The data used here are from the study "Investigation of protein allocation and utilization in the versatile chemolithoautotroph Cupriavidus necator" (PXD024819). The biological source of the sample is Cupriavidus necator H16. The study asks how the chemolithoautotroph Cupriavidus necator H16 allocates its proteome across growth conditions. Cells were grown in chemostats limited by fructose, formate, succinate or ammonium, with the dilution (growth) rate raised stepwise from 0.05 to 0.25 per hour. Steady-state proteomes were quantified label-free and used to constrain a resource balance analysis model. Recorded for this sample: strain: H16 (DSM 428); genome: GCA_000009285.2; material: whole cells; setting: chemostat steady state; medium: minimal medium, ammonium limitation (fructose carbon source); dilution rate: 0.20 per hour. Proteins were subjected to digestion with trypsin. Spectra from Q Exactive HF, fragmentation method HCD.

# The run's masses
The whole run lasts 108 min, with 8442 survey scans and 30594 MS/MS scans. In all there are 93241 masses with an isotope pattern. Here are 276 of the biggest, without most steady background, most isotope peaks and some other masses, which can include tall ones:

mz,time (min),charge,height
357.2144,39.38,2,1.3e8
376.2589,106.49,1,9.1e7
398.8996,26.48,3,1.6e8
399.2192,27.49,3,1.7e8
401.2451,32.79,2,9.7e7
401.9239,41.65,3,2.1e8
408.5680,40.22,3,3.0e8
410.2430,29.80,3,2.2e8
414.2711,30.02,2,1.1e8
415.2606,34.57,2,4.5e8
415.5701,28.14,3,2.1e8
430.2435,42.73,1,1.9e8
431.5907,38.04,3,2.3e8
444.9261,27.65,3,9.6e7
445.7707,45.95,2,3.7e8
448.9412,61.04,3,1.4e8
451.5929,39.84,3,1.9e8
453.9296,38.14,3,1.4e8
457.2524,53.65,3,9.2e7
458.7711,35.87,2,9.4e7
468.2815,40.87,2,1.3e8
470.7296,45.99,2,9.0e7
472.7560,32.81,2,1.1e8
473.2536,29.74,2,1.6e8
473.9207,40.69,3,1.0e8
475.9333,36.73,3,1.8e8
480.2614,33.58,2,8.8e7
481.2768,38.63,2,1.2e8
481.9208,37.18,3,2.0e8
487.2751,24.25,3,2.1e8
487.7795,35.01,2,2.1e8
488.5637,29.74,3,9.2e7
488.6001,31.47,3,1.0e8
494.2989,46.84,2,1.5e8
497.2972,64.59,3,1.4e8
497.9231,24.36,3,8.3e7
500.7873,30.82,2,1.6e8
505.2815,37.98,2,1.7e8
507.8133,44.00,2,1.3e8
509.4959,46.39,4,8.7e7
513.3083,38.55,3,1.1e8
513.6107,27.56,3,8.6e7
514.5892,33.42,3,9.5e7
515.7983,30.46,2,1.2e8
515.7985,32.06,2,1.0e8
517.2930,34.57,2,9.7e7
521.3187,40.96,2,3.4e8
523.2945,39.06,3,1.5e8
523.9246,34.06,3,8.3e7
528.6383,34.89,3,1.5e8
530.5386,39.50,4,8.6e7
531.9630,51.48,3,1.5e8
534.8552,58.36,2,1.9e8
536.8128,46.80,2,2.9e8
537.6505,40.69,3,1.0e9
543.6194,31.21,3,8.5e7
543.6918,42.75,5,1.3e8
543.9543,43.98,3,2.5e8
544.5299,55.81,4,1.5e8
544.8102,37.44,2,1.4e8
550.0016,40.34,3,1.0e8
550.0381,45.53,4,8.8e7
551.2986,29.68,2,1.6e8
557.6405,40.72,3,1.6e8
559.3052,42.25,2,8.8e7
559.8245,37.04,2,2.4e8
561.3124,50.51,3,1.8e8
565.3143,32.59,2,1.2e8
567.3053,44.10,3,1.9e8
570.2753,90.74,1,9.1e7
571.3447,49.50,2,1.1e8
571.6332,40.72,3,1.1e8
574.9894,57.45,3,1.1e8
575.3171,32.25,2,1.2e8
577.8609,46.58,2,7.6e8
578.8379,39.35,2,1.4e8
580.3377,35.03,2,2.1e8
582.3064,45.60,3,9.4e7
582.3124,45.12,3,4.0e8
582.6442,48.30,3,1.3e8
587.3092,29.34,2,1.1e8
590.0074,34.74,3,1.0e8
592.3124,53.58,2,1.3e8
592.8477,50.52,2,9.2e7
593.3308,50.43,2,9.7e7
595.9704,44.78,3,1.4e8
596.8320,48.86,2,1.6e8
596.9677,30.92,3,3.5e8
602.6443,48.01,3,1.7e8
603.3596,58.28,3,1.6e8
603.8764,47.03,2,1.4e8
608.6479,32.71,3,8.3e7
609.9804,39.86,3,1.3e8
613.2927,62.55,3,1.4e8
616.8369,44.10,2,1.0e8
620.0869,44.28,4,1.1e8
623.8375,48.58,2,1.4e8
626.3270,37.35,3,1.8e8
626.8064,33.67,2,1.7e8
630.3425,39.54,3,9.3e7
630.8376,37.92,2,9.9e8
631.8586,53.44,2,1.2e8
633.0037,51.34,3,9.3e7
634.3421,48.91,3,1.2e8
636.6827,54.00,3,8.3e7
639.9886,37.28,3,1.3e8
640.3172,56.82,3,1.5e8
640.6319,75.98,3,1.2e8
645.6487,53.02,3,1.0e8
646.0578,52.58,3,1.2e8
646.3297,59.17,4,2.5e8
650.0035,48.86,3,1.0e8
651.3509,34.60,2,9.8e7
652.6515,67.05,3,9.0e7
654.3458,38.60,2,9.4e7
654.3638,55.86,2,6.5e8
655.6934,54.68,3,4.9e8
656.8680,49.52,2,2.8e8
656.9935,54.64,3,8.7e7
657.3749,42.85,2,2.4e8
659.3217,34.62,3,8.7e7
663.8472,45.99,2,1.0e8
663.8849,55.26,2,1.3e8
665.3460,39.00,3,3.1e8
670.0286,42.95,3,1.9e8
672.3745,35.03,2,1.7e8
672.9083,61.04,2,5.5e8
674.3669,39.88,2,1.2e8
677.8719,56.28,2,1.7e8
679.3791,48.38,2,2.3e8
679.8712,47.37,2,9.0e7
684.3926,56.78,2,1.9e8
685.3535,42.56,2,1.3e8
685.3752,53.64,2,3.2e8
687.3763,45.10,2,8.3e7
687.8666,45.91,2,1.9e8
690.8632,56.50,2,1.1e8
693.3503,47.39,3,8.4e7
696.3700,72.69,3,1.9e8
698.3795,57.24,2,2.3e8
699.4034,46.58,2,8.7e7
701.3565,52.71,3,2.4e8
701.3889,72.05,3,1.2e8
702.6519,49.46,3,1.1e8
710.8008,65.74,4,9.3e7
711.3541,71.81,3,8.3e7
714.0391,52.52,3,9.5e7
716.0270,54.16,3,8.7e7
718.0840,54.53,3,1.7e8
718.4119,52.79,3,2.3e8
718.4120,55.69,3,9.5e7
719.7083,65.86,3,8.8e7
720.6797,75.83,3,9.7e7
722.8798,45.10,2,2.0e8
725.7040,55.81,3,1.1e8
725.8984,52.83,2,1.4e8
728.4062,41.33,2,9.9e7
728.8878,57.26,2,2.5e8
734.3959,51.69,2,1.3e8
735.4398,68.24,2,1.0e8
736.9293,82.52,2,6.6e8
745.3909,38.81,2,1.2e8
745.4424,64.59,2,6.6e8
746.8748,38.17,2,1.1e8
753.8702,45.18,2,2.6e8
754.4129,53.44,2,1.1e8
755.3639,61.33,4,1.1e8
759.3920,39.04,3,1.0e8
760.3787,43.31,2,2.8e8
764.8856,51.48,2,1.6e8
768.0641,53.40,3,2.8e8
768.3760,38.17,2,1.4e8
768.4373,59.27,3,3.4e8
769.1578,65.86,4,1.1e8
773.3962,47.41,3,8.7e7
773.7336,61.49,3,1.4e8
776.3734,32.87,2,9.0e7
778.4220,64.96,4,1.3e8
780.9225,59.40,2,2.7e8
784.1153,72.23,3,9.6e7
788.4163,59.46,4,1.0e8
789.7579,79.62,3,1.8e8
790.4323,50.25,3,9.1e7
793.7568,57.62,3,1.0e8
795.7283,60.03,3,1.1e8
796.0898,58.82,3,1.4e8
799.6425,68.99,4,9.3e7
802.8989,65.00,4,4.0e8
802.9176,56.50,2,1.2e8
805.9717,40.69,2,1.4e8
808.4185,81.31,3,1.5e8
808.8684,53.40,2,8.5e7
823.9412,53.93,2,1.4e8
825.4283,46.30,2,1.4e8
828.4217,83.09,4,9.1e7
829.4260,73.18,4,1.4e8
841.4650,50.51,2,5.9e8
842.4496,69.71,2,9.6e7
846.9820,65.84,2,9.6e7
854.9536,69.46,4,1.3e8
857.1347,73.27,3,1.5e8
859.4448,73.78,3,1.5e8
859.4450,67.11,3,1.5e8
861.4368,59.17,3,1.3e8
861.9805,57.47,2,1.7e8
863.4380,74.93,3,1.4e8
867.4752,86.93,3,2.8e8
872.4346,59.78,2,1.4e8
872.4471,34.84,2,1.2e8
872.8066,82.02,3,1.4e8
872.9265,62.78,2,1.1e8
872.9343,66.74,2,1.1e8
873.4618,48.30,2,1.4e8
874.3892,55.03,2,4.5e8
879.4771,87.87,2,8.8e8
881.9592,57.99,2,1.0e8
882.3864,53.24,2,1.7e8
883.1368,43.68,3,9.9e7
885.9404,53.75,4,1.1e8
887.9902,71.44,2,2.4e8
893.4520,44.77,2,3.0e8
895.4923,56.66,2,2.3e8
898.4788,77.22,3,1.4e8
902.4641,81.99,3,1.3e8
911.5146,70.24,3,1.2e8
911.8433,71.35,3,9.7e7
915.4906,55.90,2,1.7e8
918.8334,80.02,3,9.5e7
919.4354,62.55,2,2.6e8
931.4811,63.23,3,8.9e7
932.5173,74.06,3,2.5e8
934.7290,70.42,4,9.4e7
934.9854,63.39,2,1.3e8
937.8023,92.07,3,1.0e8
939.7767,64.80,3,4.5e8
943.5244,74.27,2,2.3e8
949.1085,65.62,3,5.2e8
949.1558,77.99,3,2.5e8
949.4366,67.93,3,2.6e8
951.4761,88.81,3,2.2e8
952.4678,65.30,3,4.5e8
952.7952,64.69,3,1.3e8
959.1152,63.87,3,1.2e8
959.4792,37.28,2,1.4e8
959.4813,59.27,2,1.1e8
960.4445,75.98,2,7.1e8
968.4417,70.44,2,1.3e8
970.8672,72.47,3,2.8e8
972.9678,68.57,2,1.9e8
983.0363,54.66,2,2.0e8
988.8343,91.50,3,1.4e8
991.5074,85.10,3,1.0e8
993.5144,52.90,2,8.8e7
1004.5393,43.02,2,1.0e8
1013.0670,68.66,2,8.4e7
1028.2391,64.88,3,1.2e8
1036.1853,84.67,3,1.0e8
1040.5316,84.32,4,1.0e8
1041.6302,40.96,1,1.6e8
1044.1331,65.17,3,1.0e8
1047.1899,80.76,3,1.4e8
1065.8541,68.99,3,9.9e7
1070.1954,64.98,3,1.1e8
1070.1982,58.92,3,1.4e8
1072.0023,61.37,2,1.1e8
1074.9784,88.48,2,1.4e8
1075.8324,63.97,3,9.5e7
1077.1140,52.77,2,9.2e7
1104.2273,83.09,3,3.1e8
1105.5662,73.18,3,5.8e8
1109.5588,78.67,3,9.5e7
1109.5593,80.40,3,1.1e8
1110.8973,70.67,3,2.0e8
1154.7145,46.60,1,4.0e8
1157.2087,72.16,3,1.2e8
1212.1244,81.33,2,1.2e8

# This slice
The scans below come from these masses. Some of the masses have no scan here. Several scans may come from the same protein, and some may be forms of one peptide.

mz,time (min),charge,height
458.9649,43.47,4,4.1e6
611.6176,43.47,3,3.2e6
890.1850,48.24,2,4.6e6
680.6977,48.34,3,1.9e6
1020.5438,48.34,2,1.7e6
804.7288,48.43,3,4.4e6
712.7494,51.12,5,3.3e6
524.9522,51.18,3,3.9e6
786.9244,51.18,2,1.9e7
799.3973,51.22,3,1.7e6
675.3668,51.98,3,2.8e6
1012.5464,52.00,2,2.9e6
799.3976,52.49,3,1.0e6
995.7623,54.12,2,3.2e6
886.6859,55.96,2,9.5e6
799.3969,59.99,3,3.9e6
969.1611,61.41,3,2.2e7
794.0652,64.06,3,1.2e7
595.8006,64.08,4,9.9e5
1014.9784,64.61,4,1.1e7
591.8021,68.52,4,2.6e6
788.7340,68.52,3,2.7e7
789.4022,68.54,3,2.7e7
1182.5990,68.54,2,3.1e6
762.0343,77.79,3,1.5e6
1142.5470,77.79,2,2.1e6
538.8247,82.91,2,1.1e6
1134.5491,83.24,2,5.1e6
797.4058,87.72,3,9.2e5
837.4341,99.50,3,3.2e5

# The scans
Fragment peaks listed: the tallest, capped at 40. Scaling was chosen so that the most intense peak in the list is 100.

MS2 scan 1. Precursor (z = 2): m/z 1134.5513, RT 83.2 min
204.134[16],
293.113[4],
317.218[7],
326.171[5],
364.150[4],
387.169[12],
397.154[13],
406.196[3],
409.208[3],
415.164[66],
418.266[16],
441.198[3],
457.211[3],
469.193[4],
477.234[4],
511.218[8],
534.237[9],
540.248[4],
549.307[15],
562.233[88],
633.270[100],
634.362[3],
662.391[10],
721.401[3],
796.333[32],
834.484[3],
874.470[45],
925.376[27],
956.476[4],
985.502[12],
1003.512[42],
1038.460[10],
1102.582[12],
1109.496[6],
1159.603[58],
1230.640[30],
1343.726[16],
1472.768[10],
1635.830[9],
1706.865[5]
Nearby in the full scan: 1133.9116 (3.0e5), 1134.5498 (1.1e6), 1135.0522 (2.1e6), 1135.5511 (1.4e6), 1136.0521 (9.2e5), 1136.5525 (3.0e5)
Peak labels:
633.270	b6
562.233	b5
415.164	b4
1159.603	y11
874.470	y8
1003.512	y9
796.333	b7
1230.640	y12
925.376	b8
418.266	y4
1343.726	y13
204.134	y2
549.307	y5
397.154	b4-H2O
387.169	a4
1102.582	y10
985.502	y9-H2O
662.391	y6
1038.460	b9
1472.768	y14
1635.830	y15
534.237	a5
511.218	internal FAYE
317.218	y3
1109.496	b10
326.171	internal VEP
1706.865	y16
293.113	internal YE
477.234	internal AYEL
364.150	internal AYE
457.211	internal PDIM
441.198	internal VEPD
406.196	internal YEL
Proposed sequence: C(+39.99)GTLFAYELAGVEPDIMTLGK 70%
From: Acetylornithine aminotransferase (argD, Q0K7C1), if the peptide is right

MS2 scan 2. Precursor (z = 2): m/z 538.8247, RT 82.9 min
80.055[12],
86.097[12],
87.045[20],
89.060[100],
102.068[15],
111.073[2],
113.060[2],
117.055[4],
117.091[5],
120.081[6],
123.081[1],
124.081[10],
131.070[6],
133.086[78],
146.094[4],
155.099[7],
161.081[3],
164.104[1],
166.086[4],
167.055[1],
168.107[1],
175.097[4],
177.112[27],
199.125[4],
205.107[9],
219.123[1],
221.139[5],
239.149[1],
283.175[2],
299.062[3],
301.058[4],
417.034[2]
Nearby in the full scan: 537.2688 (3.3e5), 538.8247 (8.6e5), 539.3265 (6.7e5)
Peak labels: -
Proposed sequence: unknown

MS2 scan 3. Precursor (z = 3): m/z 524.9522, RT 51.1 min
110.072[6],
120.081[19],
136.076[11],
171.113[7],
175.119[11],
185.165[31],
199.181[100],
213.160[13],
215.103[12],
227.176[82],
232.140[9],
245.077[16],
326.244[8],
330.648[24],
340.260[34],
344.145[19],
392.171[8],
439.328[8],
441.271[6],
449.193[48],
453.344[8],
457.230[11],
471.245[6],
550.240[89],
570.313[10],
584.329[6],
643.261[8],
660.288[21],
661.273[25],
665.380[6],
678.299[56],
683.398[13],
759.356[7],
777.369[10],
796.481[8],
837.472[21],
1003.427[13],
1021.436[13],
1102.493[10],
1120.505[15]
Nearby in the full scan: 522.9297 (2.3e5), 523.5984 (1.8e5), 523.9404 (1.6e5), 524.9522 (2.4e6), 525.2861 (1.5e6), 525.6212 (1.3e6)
Peak labels:
199.181	a2
550.240	y5
227.176	b2
678.299	y6
449.193	y4
340.260	b3
185.165	internal IV-CO
661.273	y6-NH3
330.648	y6-H2O²⁺
660.288	y6-H2O
344.145	internal VDE
245.077	internal DE
1120.505	y10
213.160	internal IV
1003.427	y9-H2O
1021.436	y9
215.103	internal VD
175.119	y1
457.230	internal IVDE
777.369	y7
1102.493	y10-H2O
232.140	y2
796.481	b7
453.344	b4
392.171	y3
326.244	internal LIV
439.328	internal LLIV
759.356	y7-H2O
441.271	internal LIVD
Proposed sequence: LLLIVDEVQTGC(+57.02)GR 99%
From: Acetylornithine aminotransferase (argD, Q0K7C1)

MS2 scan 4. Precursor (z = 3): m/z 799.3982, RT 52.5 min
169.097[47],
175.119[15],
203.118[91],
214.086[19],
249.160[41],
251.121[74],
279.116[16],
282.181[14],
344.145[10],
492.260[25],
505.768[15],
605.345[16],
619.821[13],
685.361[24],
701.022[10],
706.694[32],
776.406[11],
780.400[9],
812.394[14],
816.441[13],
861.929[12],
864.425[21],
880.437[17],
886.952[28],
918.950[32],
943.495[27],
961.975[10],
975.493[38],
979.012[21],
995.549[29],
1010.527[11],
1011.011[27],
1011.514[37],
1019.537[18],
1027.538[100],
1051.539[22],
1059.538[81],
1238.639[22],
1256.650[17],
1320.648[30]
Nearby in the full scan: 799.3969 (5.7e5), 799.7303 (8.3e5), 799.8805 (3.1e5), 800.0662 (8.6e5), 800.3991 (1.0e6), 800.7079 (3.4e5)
Peak labels:
1027.538	y18-CH4SO²⁺
1059.538	y18²⁺
251.121	a2
975.493	y16²⁺
1011.514	y17²⁺+i
918.950	y15²⁺
706.694	y18³⁺
886.952	y15-CH4SO²⁺
943.495	y16-CH4SO²⁺
1011.011	y17²⁺
492.260	y4
979.012	y17-CH4SO²⁺
880.437	y7
605.345	y5
279.116	b2
175.119	y1
812.394	y13²⁺
282.181	internal PAL
816.441	y7-CH4SO
861.929	y14²⁺
780.400	y13-CH4SO²⁺
Proposed sequence: FMPALNVTREEIDQM(+15.99)IGM(+15.99)LR 99%
From: Acetylornithine aminotransferase (argD, Q0K7C1)

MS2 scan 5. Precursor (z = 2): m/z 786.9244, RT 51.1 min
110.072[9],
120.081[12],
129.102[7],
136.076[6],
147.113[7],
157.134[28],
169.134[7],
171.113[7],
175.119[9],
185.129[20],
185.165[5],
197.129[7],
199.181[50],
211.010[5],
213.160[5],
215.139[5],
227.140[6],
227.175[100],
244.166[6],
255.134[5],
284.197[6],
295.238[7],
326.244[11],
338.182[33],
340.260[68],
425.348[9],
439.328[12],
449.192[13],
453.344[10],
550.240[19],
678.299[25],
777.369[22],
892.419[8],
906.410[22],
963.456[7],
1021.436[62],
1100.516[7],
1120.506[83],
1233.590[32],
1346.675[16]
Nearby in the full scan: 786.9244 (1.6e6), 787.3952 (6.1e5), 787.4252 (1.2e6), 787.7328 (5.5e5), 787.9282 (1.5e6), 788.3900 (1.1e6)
Same neutral mass as scan 3, in a different charge state and at about the same time. Recurring here: scan 3's b4, y1, y4, y5, y6, y7, y9 and y10.
Peak labels:
227.175	b2
1120.506	y10
340.260	b3
1021.436	y9
199.181	a2
1233.590	y11
678.299	y6
906.410	y8
777.369	y7
550.240	y5
1346.675	y12
449.192	y4
439.328	internal LLIV
326.244	internal LIV
453.344	b4
175.119	y1
425.348	a4
213.160	internal IV
185.165	internal IV-CO
Proposed sequence: LLLIVDEVQTGC(+57.02)GR 99%
From: Acetylornithine aminotransferase (argD, Q0K7C1)

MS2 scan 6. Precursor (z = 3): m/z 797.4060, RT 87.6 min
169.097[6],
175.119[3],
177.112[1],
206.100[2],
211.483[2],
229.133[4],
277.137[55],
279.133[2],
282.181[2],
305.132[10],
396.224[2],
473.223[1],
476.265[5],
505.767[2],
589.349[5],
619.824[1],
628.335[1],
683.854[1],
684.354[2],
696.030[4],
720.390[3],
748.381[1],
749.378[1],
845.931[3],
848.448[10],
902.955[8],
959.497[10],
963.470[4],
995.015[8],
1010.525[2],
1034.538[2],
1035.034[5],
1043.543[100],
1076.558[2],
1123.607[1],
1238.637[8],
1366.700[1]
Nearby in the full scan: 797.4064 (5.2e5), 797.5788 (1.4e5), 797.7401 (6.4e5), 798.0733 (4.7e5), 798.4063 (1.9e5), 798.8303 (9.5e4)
Peak labels:
1043.543	y18²⁺
277.137	a2
848.448	y7
305.132	b2
959.497	y16²⁺
995.015	y17²⁺
902.955	y15²⁺
169.097	internal PA
1035.034	y18-NH3²⁺
476.265	y4
589.349	y5
696.030	y18³⁺
963.470	y8
845.931	y14²⁺
175.119	y1
720.390	y6
282.181	internal PAL
1076.558	y9
1034.538	y18-H2O²⁺
396.224	internal PALN
473.223	b4
Proposed sequence: (+26.02)-FMPALNVTREEIDQMIGMLR 85%
From: Acetylornithine aminotransferase (argD, Q0K7C1)

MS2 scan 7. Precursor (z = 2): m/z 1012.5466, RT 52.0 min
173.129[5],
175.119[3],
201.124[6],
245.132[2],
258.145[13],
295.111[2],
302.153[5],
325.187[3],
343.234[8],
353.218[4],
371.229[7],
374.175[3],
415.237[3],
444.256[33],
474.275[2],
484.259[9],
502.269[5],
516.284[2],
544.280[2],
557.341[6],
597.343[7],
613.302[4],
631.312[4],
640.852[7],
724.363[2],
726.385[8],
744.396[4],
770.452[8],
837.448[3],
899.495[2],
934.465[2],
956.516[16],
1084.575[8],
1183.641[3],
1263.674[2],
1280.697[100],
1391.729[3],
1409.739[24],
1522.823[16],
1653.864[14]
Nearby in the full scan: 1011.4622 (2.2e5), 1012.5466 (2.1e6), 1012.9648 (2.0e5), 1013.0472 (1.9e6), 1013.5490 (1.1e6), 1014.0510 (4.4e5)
Peak labels:
1280.697	y13
444.256	y4
1409.739	y14
1522.823	y15
956.516	y10
1653.864	y16
258.145	b3
484.259	b5-H2O
1084.575	y11
343.234	a4
770.452	y8
726.385	b7-H2O
371.229	b4
597.343	b6-H2O
640.852	y13²⁺
557.341	y5
201.124	b2
173.129	a2
502.269	b5
302.153	internal GIM
353.218	b4-H2O
744.396	b7
175.119	y1
374.175	internal MLE
325.187	internal PVQ
1391.729	y14-H2O
1183.641	y12
415.237	internal GIML
899.495	y9
245.132	internal IM
474.275	a5
1263.674	y13-NH3
Proposed sequence: TVGIMLEPVQGEGGVIPATR 99%
From: Acetylornithine aminotransferase (argD, Q0K7C1)

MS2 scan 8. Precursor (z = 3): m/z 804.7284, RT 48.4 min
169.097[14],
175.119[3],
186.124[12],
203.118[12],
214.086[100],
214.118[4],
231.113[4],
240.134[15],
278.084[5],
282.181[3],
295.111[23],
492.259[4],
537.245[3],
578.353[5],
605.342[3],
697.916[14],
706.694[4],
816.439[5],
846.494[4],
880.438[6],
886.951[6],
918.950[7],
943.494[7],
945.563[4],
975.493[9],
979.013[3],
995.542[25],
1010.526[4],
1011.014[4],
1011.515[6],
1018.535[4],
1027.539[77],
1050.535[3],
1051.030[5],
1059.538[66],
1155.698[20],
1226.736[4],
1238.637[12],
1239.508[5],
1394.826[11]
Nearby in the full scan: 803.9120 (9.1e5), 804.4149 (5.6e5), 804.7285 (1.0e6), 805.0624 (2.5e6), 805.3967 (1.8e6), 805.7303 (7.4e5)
Peak labels:
1059.538	y18²⁺
295.111	b2
975.493	y16²⁺
918.950	y15²⁺
1011.515	y17²⁺+i
880.438	y7
1051.030	y18-NH3²⁺
706.694	y18³⁺
1011.014	y17²⁺
231.113	b2-CH4SO
1050.535	y18-H2O²⁺
175.119	y1
282.181	internal PAL
Proposed sequence: FM(+15.99)PALNVTREEIDQM(+31.99)IGMLR 25% or FM(+15.99)PALNVTREEIDQMIGM(+31.99)LR 15%
The doubt is over which residue is modified.
From: Acetylornithine aminotransferase (argD, Q0K7C1), if the peptide is right

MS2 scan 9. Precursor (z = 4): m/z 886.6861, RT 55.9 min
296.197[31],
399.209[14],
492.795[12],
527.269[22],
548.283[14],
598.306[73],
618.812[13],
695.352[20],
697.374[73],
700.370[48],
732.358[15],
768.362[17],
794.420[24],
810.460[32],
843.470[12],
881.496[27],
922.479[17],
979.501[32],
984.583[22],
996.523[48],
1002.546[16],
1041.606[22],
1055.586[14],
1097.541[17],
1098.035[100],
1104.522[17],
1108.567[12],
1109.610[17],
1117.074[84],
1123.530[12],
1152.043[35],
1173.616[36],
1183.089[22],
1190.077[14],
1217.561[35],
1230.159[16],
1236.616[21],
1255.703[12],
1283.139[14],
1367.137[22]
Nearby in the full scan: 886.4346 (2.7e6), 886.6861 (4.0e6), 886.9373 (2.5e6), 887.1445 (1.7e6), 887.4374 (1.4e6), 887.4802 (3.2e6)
Peak labels:
697.374	y6
598.306	y5
996.523	y9
1152.043	b20²⁺
1217.561	b21²⁺
810.460	y7
979.501	b8
881.496	y8
794.420	b6
527.269	y4
1367.137	b24²⁺
1236.616	b10
695.352	b5
1104.522	y20²⁺
922.479	b7
1109.610	y10
768.362	b20³⁺
548.283	b4
399.209	y3
618.812	b10²⁺
1123.530	b19²⁺
Proposed sequence: RYLDFVQGWAVNC(+57.02)LGHSNQGMIDALVAQSHR with an M+1 precursor 99%
From: Acetylornithine aminotransferase (argD, Q0K7C1)

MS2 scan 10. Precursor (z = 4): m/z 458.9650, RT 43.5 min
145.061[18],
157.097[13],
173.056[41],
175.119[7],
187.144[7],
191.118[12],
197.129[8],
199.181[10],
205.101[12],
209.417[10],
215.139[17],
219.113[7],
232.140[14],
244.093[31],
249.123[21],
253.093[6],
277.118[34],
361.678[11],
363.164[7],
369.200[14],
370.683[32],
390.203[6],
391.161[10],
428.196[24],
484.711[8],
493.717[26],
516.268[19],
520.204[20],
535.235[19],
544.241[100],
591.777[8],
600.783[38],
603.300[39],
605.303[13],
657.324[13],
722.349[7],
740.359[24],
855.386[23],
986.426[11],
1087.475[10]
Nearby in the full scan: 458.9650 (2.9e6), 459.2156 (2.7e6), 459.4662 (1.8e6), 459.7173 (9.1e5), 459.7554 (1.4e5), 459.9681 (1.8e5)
Peak labels:
544.241	y9²⁺
173.056	b2
603.300	y5
600.783	y10²⁺
277.118	internal FE
370.683	y6²⁺
244.093	b3
493.717	y8²⁺
428.196	y7²⁺
740.359	y6
855.386	y7
249.123	internal FE-CO
520.204	b5
516.268	y4
535.235	y9-H2O²⁺
145.061	a2
215.139	internal IT
232.140	y2
369.200	y3
657.324	y11²⁺
191.118	internal AF-CO
986.426	y8
361.678	y6-H2O²⁺
391.161	b4
1087.475	y9
591.777	y10-H2O²⁺
197.129	internal IT-H2O
484.711	y8-H2O²⁺
219.113	internal AF
175.119	y1
722.349	y6-H2O
363.164	y9³⁺
187.144	internal IT-CO
253.093	internal DH
390.203	internal FEI
Proposed sequence: DGAFEIITMDHSFHGR 99%
From: Acetylornithine aminotransferase (argD, Q0K7C1)

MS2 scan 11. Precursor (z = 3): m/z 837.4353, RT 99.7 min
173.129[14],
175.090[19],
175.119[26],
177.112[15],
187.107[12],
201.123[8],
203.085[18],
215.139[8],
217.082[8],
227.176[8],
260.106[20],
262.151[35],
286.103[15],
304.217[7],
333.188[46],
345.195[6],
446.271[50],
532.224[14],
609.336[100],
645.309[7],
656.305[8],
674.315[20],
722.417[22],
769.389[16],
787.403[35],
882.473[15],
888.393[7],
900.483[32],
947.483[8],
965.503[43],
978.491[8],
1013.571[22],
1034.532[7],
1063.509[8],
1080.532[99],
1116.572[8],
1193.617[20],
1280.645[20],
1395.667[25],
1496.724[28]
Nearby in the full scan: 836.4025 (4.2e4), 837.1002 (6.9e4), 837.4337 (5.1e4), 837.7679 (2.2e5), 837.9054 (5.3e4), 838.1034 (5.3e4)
Peak labels: -
Proposed sequence: no peptide assigned
Seems to contain ions of: AMGLDSVLIITDSLDENLYLASR [z=3] - y1 175.119, b2 203.085, b3 260.106, y2 262.151, y3 333.188, y4 446.271, y5 609.336, b7 674.315, y6 722.417, b8 787.403, b9 900.483, y8 965.503, b10 1013.571, y9 1080.532, y10 1193.617, y11 1280.645, y12 1395.667, y13 1496.724

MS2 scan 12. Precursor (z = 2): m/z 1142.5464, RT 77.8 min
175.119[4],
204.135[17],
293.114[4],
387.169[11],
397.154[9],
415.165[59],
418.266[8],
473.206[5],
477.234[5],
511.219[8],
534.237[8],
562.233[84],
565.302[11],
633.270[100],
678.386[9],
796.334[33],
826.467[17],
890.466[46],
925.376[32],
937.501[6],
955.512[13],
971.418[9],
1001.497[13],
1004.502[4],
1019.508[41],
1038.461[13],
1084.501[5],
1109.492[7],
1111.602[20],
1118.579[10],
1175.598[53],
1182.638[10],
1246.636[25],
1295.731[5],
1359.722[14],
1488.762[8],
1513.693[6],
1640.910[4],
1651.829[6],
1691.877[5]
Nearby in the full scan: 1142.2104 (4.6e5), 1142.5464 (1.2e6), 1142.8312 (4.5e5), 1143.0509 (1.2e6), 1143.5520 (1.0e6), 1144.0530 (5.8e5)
Peak labels:
633.270	b6
562.233	b5
415.165	b4
1175.598	y11
890.466	y8
1019.508	y9
796.334	b7
925.376	b8
1246.636	y12
1111.602	y11-CH4SO
204.135	y2
826.467	y8-CH4SO
1359.722	y13
1038.461	b9
955.512	y9-CH4SO
1001.497	y9-H2O
387.169	a4
565.302	y5
1182.638	y12-CH4SO
1118.579	y10
397.154	b4-H2O
678.386	y6
418.266	y4
1488.762	y14
534.237	a5
511.219	internal FAYE
1109.492	b10
1651.829	y15
473.206	internal PDIM(+15.99)
477.234	internal AYEL
293.114	internal YE
Proposed sequence: C(+39.99)GTLFAYELAGVEPDIM(+15.99)TLGK 70%
From: Acetylornithine aminotransferase (argD, Q0K7C1), if the peptide is right

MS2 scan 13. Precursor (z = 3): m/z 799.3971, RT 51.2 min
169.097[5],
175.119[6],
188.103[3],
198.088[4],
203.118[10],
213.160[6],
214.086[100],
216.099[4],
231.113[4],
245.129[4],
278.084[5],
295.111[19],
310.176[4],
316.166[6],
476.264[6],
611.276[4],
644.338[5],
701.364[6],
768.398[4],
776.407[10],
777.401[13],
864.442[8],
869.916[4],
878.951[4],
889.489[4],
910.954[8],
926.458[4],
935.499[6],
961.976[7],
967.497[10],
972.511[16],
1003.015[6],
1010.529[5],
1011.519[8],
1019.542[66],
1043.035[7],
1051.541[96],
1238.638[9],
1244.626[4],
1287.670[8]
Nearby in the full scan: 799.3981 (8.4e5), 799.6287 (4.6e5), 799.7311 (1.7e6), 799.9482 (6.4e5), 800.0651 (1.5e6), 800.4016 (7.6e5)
Peak labels:
1051.541	y18²⁺
1019.542	y18-CH4SO²⁺
295.111	b2
967.497	y16²⁺
910.954	y15²⁺
864.442	y7
1043.035	y18-NH3²⁺
1003.015	y17²⁺
701.364	y18³⁺
175.119	y1
935.499	y16-CH4SO²⁺
476.264	y4
231.113	b2-CH4SO
878.951	y15-CH4SO²⁺
Proposed sequence: FM(+15.99)PALNVTREEIDQM(+15.99)IGMLR 90%
From: Acetylornithine aminotransferase (argD, Q0K7C1)

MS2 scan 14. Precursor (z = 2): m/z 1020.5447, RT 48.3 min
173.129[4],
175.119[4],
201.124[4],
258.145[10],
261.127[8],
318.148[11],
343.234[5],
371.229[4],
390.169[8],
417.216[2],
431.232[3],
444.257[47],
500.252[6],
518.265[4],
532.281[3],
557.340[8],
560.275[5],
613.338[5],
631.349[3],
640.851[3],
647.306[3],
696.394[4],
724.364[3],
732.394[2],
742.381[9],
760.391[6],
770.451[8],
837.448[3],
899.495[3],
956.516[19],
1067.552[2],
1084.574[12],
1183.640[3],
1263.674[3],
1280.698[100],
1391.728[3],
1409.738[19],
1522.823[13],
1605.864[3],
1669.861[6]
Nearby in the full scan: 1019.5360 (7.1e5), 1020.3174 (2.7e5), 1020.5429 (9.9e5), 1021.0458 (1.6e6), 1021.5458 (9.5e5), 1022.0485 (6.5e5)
Relative to scan 7, the neutral mass is about 16.00 Da heavier. The peaks in common include that scan's y5, y8, y9, y12, y13, y13²⁺, y14 and y15. Moved by the same mass: scan 7's b5 to 518.265, b7 to 760.391, y16 to 1669.861.
Peak labels:
1280.698	y13
444.257	y4
1409.738	y14
956.516	b9
1522.823	y15
1084.574	b10
318.148	internal GIM(+15.99)
258.145	b3
742.381	b7-H2O
770.451	y8
557.340	y5
390.169	internal M(+15.99)LE
261.127	internal IM(+15.99)
760.391	b7
1669.861	y16
500.252	b5-H2O
613.338	b6-H2O
343.234	a4
518.265	b5
175.119	y1
696.394	b7-CH4SO
173.129	a2
371.229	b4
201.124	b2
640.851	y13²⁺
1605.864	y16-CH4SO
431.232	internal GIM(+15.99)L
1183.640	y12
631.349	b6
1263.674	y13-NH3
1391.728	y14-H2O
899.495	y9
732.394	a7
417.216	internal VGIM(+15.99)
1067.552	b10-NH3
Proposed sequence: TVGIM(+15.99)LEPVQGEGGVIPATR 99%
From: Acetylornithine aminotransferase (argD, Q0K7C1)

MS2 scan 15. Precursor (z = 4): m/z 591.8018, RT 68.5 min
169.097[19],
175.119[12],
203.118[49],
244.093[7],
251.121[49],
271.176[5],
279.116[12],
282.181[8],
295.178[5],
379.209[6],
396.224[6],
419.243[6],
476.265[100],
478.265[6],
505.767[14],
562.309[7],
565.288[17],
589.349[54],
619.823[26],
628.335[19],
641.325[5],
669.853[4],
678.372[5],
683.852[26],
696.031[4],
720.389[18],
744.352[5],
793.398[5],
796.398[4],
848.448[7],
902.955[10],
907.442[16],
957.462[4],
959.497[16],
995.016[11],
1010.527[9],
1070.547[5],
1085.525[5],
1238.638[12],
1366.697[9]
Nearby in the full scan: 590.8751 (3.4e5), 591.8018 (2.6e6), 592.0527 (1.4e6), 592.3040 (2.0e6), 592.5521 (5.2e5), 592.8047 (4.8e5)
Relative to scan 6, the neutral mass is about 26.02 Da lighter. Shared peaks include scan 6's y4, y5, y6, y7, y15²⁺, y16²⁺, y17²⁺ and y18³⁺. Moved by the same mass: scan 6's b2 to 279.116.
Peak labels:
476.265	y4
589.349	y5
251.121	a2
169.097	internal PA
720.389	y6
959.497	y16²⁺
175.119	y1
279.116	b2
995.016	y17²⁺
902.955	y15²⁺
282.181	internal PAL
244.093	internal DQ
848.448	y7
419.243	y3
396.224	internal PALN
271.176	y2-NH3
295.178	y5²⁺
796.398	y13²⁺
696.031	y18³⁺
Proposed sequence: FMPALNVTREEIDQMIGMLR 99%
From: Acetylornithine aminotransferase (argD, Q0K7C1)

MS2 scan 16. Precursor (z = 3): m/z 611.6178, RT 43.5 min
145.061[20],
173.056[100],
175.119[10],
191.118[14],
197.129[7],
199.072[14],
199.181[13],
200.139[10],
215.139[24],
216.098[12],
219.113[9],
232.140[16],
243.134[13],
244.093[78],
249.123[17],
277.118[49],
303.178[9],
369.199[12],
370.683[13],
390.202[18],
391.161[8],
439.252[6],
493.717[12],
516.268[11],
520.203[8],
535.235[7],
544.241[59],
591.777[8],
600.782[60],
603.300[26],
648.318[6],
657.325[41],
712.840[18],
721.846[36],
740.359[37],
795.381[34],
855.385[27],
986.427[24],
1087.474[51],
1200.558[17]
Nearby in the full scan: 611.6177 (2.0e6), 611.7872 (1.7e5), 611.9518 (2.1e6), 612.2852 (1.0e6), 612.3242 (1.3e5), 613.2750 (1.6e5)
The same neutral mass as scan 10, at another charge and at about the same time. Recurring here: scan 10's y6²⁺, y7, y8, y8²⁺, y9, y9²⁺, y10²⁺ and y11²⁺.
Peak labels:
173.056	b2
244.093	b3
600.782	y10²⁺
544.241	y9²⁺
1087.474	y9
277.118	internal FE
657.325	y11²⁺
740.359	y6
721.846	y12²⁺
795.381	y13²⁺
855.385	y7
603.300	y5
215.139	internal IT
986.427	y8
145.061	a2
712.840	y12-H2O²⁺
390.202	internal FEI
249.123	internal FE-CO
1200.558	y10
232.140	y2
191.118	internal AF-CO
243.134	internal EI
370.683	y6²⁺
216.098	a3
493.717	y8²⁺
369.199	y3
516.268	y4
175.119	y1
219.113	internal AF
391.161	b4
591.777	y10-H2O²⁺
520.203	b5
535.235	y9-H2O²⁺
197.129	internal IT-H2O
648.318	y11-H2O²⁺
Proposed sequence: DGAFEIITMDHSFHGR 99%
From: Acetylornithine aminotransferase (argD, Q0K7C1)

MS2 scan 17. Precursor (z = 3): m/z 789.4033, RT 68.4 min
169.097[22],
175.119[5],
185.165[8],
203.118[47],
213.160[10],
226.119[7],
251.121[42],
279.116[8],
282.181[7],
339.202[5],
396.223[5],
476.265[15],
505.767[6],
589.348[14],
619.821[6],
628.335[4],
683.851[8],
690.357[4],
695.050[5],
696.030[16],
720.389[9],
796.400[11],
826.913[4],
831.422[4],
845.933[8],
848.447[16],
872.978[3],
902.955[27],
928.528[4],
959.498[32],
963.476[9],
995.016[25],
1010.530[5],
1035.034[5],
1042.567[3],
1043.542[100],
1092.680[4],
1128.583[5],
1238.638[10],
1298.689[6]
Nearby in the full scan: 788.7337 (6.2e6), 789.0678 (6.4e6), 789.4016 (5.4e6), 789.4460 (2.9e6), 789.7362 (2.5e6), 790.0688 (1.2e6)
Peak labels:
1043.542	y18²⁺
251.121	a2
959.498	y16²⁺
902.955	y15²⁺
995.016	y17²⁺
169.097	internal PA
696.030	y18³⁺
848.447	y7
476.265	y4
589.348	y5
796.400	y13²⁺
963.476	y8
720.389	y6
279.116	b2
845.933	y14²⁺
282.181	internal PAL
175.119	y1
1035.034	y18-NH3²⁺
396.223	internal PALN
831.422	y7-NH3
Proposed sequence: FMPALNVTREEIDQMIGMLR with an M+2 precursor 99%
From: Acetylornithine aminotransferase (argD, Q0K7C1)

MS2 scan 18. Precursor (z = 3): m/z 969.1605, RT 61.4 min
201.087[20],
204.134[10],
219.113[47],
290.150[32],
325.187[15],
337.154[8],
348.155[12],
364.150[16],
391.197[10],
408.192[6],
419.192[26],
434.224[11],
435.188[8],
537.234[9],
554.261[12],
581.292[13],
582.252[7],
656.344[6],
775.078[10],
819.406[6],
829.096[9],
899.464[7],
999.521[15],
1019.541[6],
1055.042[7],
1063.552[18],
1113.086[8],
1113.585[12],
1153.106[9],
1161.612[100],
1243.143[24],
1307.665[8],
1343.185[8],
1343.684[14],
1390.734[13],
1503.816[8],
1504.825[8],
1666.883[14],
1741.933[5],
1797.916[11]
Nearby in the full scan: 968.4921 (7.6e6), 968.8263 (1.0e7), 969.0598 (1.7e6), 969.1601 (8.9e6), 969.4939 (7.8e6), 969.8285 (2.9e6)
Peak labels:
1161.612	y20²⁺
219.113	b2
290.150	b3
419.192	b4
1243.143	y21²⁺
201.087	internal AE
1063.552	y18²⁺
364.150	internal AEY
325.187	internal PVQ
999.521	y17²⁺
1343.684	y23²⁺+i
1666.883	y14
1390.734	y12
581.292	y5
1113.585	y19²⁺+i
554.261	a5
348.155	internal FAE
1797.916	y15
434.224	y4
391.197	a4
204.134	y2
1504.825	y13+i
1307.665	y22²⁺
1113.086	y19²⁺
1503.816	y13
435.188	internal FTEG
1343.185	y23²⁺
1055.042	y18-NH3²⁺
582.252	b5
899.464	y15²⁺
656.344	internal PVQSLM
1019.541	y9
Proposed sequence: AFAEYPVQSLMYITNRPELVFTEGK with an M+2 precursor 99%
From: Acetylornithine aminotransferase (argD, Q0K7C1)

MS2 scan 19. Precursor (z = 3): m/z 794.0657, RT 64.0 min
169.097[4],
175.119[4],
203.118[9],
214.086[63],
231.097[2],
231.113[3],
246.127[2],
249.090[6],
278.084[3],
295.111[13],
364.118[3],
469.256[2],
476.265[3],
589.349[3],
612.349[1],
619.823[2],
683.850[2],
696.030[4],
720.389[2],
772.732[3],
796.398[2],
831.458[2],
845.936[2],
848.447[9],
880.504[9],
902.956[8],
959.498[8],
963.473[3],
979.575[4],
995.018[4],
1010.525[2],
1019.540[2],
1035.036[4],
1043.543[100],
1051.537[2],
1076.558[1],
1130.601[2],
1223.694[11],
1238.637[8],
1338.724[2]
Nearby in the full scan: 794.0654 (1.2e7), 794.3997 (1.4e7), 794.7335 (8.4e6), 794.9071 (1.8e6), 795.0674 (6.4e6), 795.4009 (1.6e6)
Against scan 13, the neutral mass is about 15.99 Da lighter. Shared peaks include scan 13's b2, y1 and y4. Shifted by that mass, divided by the ion's charge: that scan's y7 to 848.447, y15²⁺ to 902.956, y16²⁺ to 959.498, y17²⁺ to 995.018, y18²⁺ to 1043.543.
Peak labels:
1043.543	y18²⁺
295.111	b2
848.447	y7
959.498	y16²⁺
902.956	y15²⁺
995.018	y17²⁺
1035.036	y18-NH3²⁺
175.119	y1
696.030	y18³⁺
169.097	internal PA
963.473	y8
231.113	b2-CH4SO
476.265	y4
589.349	y5
772.732	parent-CH4SO³⁺
720.389	y6
796.398	y13²⁺
845.936	y14²⁺
1076.558	y9
Proposed sequence: FM(+15.99)PALNVTREEIDQMIGMLR 99%
From: Acetylornithine aminotransferase (argD, Q0K7C1)

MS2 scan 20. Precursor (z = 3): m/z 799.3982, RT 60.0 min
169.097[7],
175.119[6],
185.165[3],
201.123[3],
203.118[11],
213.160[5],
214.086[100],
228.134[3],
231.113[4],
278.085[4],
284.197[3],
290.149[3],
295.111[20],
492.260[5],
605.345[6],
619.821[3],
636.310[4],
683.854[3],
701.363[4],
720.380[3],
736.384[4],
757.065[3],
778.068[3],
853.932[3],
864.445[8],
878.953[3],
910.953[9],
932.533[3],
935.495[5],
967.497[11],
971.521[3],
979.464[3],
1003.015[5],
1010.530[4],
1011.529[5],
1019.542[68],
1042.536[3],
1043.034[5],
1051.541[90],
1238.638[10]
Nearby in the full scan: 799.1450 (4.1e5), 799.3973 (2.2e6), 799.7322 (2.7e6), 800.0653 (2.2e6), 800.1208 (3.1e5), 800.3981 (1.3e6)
Same precursor as scan 4, but 7 min later. A modification may sit on another residue here, which would move the fragments between the two sites. Recurring here: that scan's y1, y4 and y5.
Peak labels:
1051.541	y18²⁺
1019.542	y18-CH4SO²⁺
295.111	b2
967.497	y16²⁺
910.953	y15²⁺
864.445	y7
175.119	y1
605.345	y5
935.495	y16-CH4SO²⁺
1043.034	y18-NH3²⁺
492.260	y4
1003.015	y17²⁺
231.113	b2-CH4SO
736.384	y6
701.363	y18³⁺
878.953	y15-CH4SO²⁺
979.464	y8
853.932	y14²⁺
1042.536	y18-H2O²⁺
778.068	parent-CH4SO³⁺
Proposed sequence: FM(+15.99)PALNVTREEIDQMIGM(+15.99)LR 99%
From: Acetylornithine aminotransferase (argD, Q0K7C1)

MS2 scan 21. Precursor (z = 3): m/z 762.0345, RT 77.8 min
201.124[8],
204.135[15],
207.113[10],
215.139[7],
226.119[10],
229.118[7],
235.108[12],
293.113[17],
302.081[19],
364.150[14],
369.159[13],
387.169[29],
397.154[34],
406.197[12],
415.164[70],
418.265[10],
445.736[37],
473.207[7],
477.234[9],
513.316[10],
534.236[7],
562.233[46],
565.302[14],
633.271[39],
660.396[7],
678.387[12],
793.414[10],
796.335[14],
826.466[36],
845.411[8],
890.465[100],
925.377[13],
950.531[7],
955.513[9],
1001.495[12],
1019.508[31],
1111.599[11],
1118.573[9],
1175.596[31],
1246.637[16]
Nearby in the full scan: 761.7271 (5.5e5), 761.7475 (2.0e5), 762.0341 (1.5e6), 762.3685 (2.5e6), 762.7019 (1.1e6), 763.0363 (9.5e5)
Peak labels:
890.465	y8
415.164	b4
562.233	b5
633.271	b6
445.736	y8²⁺
826.466	y8-CH4SO
397.154	b4-H2O
1019.508	y9
1175.596	y11
387.169	a4
302.081	b3
293.113	internal YE
1246.637	y12
204.135	y2
796.335	b7
565.302	y5
364.150	internal AYE
925.377	b8
235.108	internal AY
678.387	y6
406.197	internal YEL
1001.495	y9-H2O
1111.599	y11-CH4SO
418.265	y4
793.414	y7
207.113	internal AY-CO
955.513	y9-CH4SO
477.234	internal AYEL
1118.573	y10
201.124	y4-NH3²⁺
215.139	internal TL
473.207	internal PDIM(+15.99)
229.118	internal VE
534.236	a5
Proposed sequence: C(+39.99)GTLFAYELAGVEPDIM(+15.99)TLGK 70%
From: Acetylornithine aminotransferase (argD, Q0K7C1), if the peptide is right

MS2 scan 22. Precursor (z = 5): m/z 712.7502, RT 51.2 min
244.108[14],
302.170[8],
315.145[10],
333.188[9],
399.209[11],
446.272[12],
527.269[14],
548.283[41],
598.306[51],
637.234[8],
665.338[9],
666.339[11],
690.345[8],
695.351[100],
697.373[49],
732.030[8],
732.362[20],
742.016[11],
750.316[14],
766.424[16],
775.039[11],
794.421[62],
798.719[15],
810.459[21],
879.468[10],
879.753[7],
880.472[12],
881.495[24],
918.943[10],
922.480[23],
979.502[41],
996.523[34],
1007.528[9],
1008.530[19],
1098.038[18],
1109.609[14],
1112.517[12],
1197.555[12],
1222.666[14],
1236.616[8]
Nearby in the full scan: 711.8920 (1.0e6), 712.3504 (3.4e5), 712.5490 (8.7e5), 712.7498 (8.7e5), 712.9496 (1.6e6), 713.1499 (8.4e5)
Peak labels:
695.351	b5
794.421	b6
598.306	y5
697.373	y6
548.283	b4
979.502	b8
996.523	y9
881.495	y8
922.480	b7
810.459	y7
766.424	a6
798.719	y22³⁺
1109.609	y10
527.269	y4
244.108	internal GW
1112.517	y20²⁺
399.209	y3
742.016	y20³⁺
775.039	y21³⁺
315.145	internal GWA
918.943	y17²⁺
1236.616	b10
879.753	y24³⁺
Proposed sequence: RYLDFVQGWAVNC(+57.02)LGHSNQGM(+15.99)IDALVAQSHR with an M+1 precursor 99%
From: Acetylornithine aminotransferase (argD, Q0K7C1)

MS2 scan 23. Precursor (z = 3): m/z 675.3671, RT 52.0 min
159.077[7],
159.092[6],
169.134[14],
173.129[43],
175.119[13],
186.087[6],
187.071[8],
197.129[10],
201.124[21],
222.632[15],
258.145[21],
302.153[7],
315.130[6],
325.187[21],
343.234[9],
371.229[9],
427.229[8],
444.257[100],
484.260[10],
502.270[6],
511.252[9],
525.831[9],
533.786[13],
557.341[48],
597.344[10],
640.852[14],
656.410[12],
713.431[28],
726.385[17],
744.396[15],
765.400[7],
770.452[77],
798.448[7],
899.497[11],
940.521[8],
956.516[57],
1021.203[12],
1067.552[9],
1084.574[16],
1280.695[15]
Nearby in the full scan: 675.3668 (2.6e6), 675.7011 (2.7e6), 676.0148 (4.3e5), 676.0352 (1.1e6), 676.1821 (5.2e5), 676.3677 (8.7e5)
The same neutral mass as scan 7, in a different charge state and at about the same time. The peaks in common include that scan's y4, y5, y8, y9, y10, y11, y13 and y13²⁺.
Peak labels:
444.257	y4
770.452	y8
956.516	y10
557.341	y5
173.129	a2
713.431	y7
258.145	b3
325.187	internal PVQ
201.124	b2
726.385	b7-H2O
1084.574	y11
744.396	b7
222.632	y4²⁺
1280.695	y13
169.134	internal PV-CO
640.852	y13²⁺
175.119	y1
533.786	y11-H2O²⁺
656.410	y6
899.497	y9
597.344	b6-H2O
197.129	internal PV
484.260	b5-H2O
1067.552	y11-NH3
371.229	b4
343.234	a4
511.252	internal PVQGE
427.229	y4-NH3
940.521	b9
187.071	internal GE
159.077	internal GE-CO
302.153	internal GIM
186.087	internal QG
502.270	b5
315.130	internal QGE
Proposed sequence: TVGIMLEPVQGEGGVIPATR 99%
From: Acetylornithine aminotransferase (argD, Q0K7C1)

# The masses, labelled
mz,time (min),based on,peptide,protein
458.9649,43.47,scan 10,DGAFEIITMDHSFHGR,argD
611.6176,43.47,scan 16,DGAFEIITMDHSFHGR,argD
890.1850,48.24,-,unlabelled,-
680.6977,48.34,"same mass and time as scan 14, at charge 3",TVGIM(+15.99)LEPVQGEGGVIPATR,argD
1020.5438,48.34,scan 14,TVGIM(+15.99)LEPVQGEGGVIPATR,argD
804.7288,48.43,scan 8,FM(+15.99)PALNVTREEIDQM(+31.99)IGMLR (only a guess),"argD, if the peptide is right"
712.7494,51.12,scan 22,RYLDFVQGWAVNC(+57.02)LGHSNQGM(+15.99)IDALVAQSHR with an M+1 precursor,argD
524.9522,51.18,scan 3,LLLIVDEVQTGC(+57.02)GR,argD
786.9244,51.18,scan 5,LLLIVDEVQTGC(+57.02)GR,argD
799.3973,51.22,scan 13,FM(+15.99)PALNVTREEIDQM(+15.99)IGMLR,argD
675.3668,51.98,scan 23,TVGIMLEPVQGEGGVIPATR,argD
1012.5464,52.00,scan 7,TVGIMLEPVQGEGGVIPATR,argD
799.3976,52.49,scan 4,FMPALNVTREEIDQM(+15.99)IGM(+15.99)LR,argD
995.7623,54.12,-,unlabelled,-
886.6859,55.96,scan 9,RYLDFVQGWAVNC(+57.02)LGHSNQGMIDALVAQSHR with an M+1 precursor,argD
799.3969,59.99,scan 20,FM(+15.99)PALNVTREEIDQMIGM(+15.99)LR,argD
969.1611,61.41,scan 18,AFAEYPVQSLMYITNRPELVFTEGK with an M+2 precursor,argD
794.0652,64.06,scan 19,FM(+15.99)PALNVTREEIDQMIGMLR,argD
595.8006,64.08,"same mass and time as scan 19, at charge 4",FM(+15.99)PALNVTREEIDQMIGMLR,argD
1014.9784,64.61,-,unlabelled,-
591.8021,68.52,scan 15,FMPALNVTREEIDQMIGMLR,argD
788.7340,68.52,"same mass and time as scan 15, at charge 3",FMPALNVTREEIDQMIGMLR,argD
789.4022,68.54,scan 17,FMPALNVTREEIDQMIGMLR with an M+2 precursor,argD
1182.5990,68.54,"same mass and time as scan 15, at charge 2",FMPALNVTREEIDQMIGMLR,argD
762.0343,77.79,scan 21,C(+39.99)GTLFAYELAGVEPDIM(+15.99)TLGK (uncertain),"argD, if the peptide is right"
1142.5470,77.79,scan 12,C(+39.99)GTLFAYELAGVEPDIM(+15.99)TLGK (uncertain),"argD, if the peptide is right"
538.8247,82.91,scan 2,unlabelled,-
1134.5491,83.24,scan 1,C(+39.99)GTLFAYELAGVEPDIMTLGK (uncertain),"argD, if the peptide is right"
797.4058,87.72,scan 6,(+26.02)-FMPALNVTREEIDQMIGMLR,argD
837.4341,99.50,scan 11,unlabelled,-

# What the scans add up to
- Scans 3, 4, 5, 6, 7, 9, 10, 13, 14, 15, 16, 17, 18, 19, 20, 22 and 23: 6 peptides of Acetylornithine aminotransferase (argD, Q0K7C1). These scans cover residues 2-26, 37-67, 122-137, 180-199, 214-227 and 369-388 of its 395 residues. Scans 1, 8, 12 and 21 may belong here too.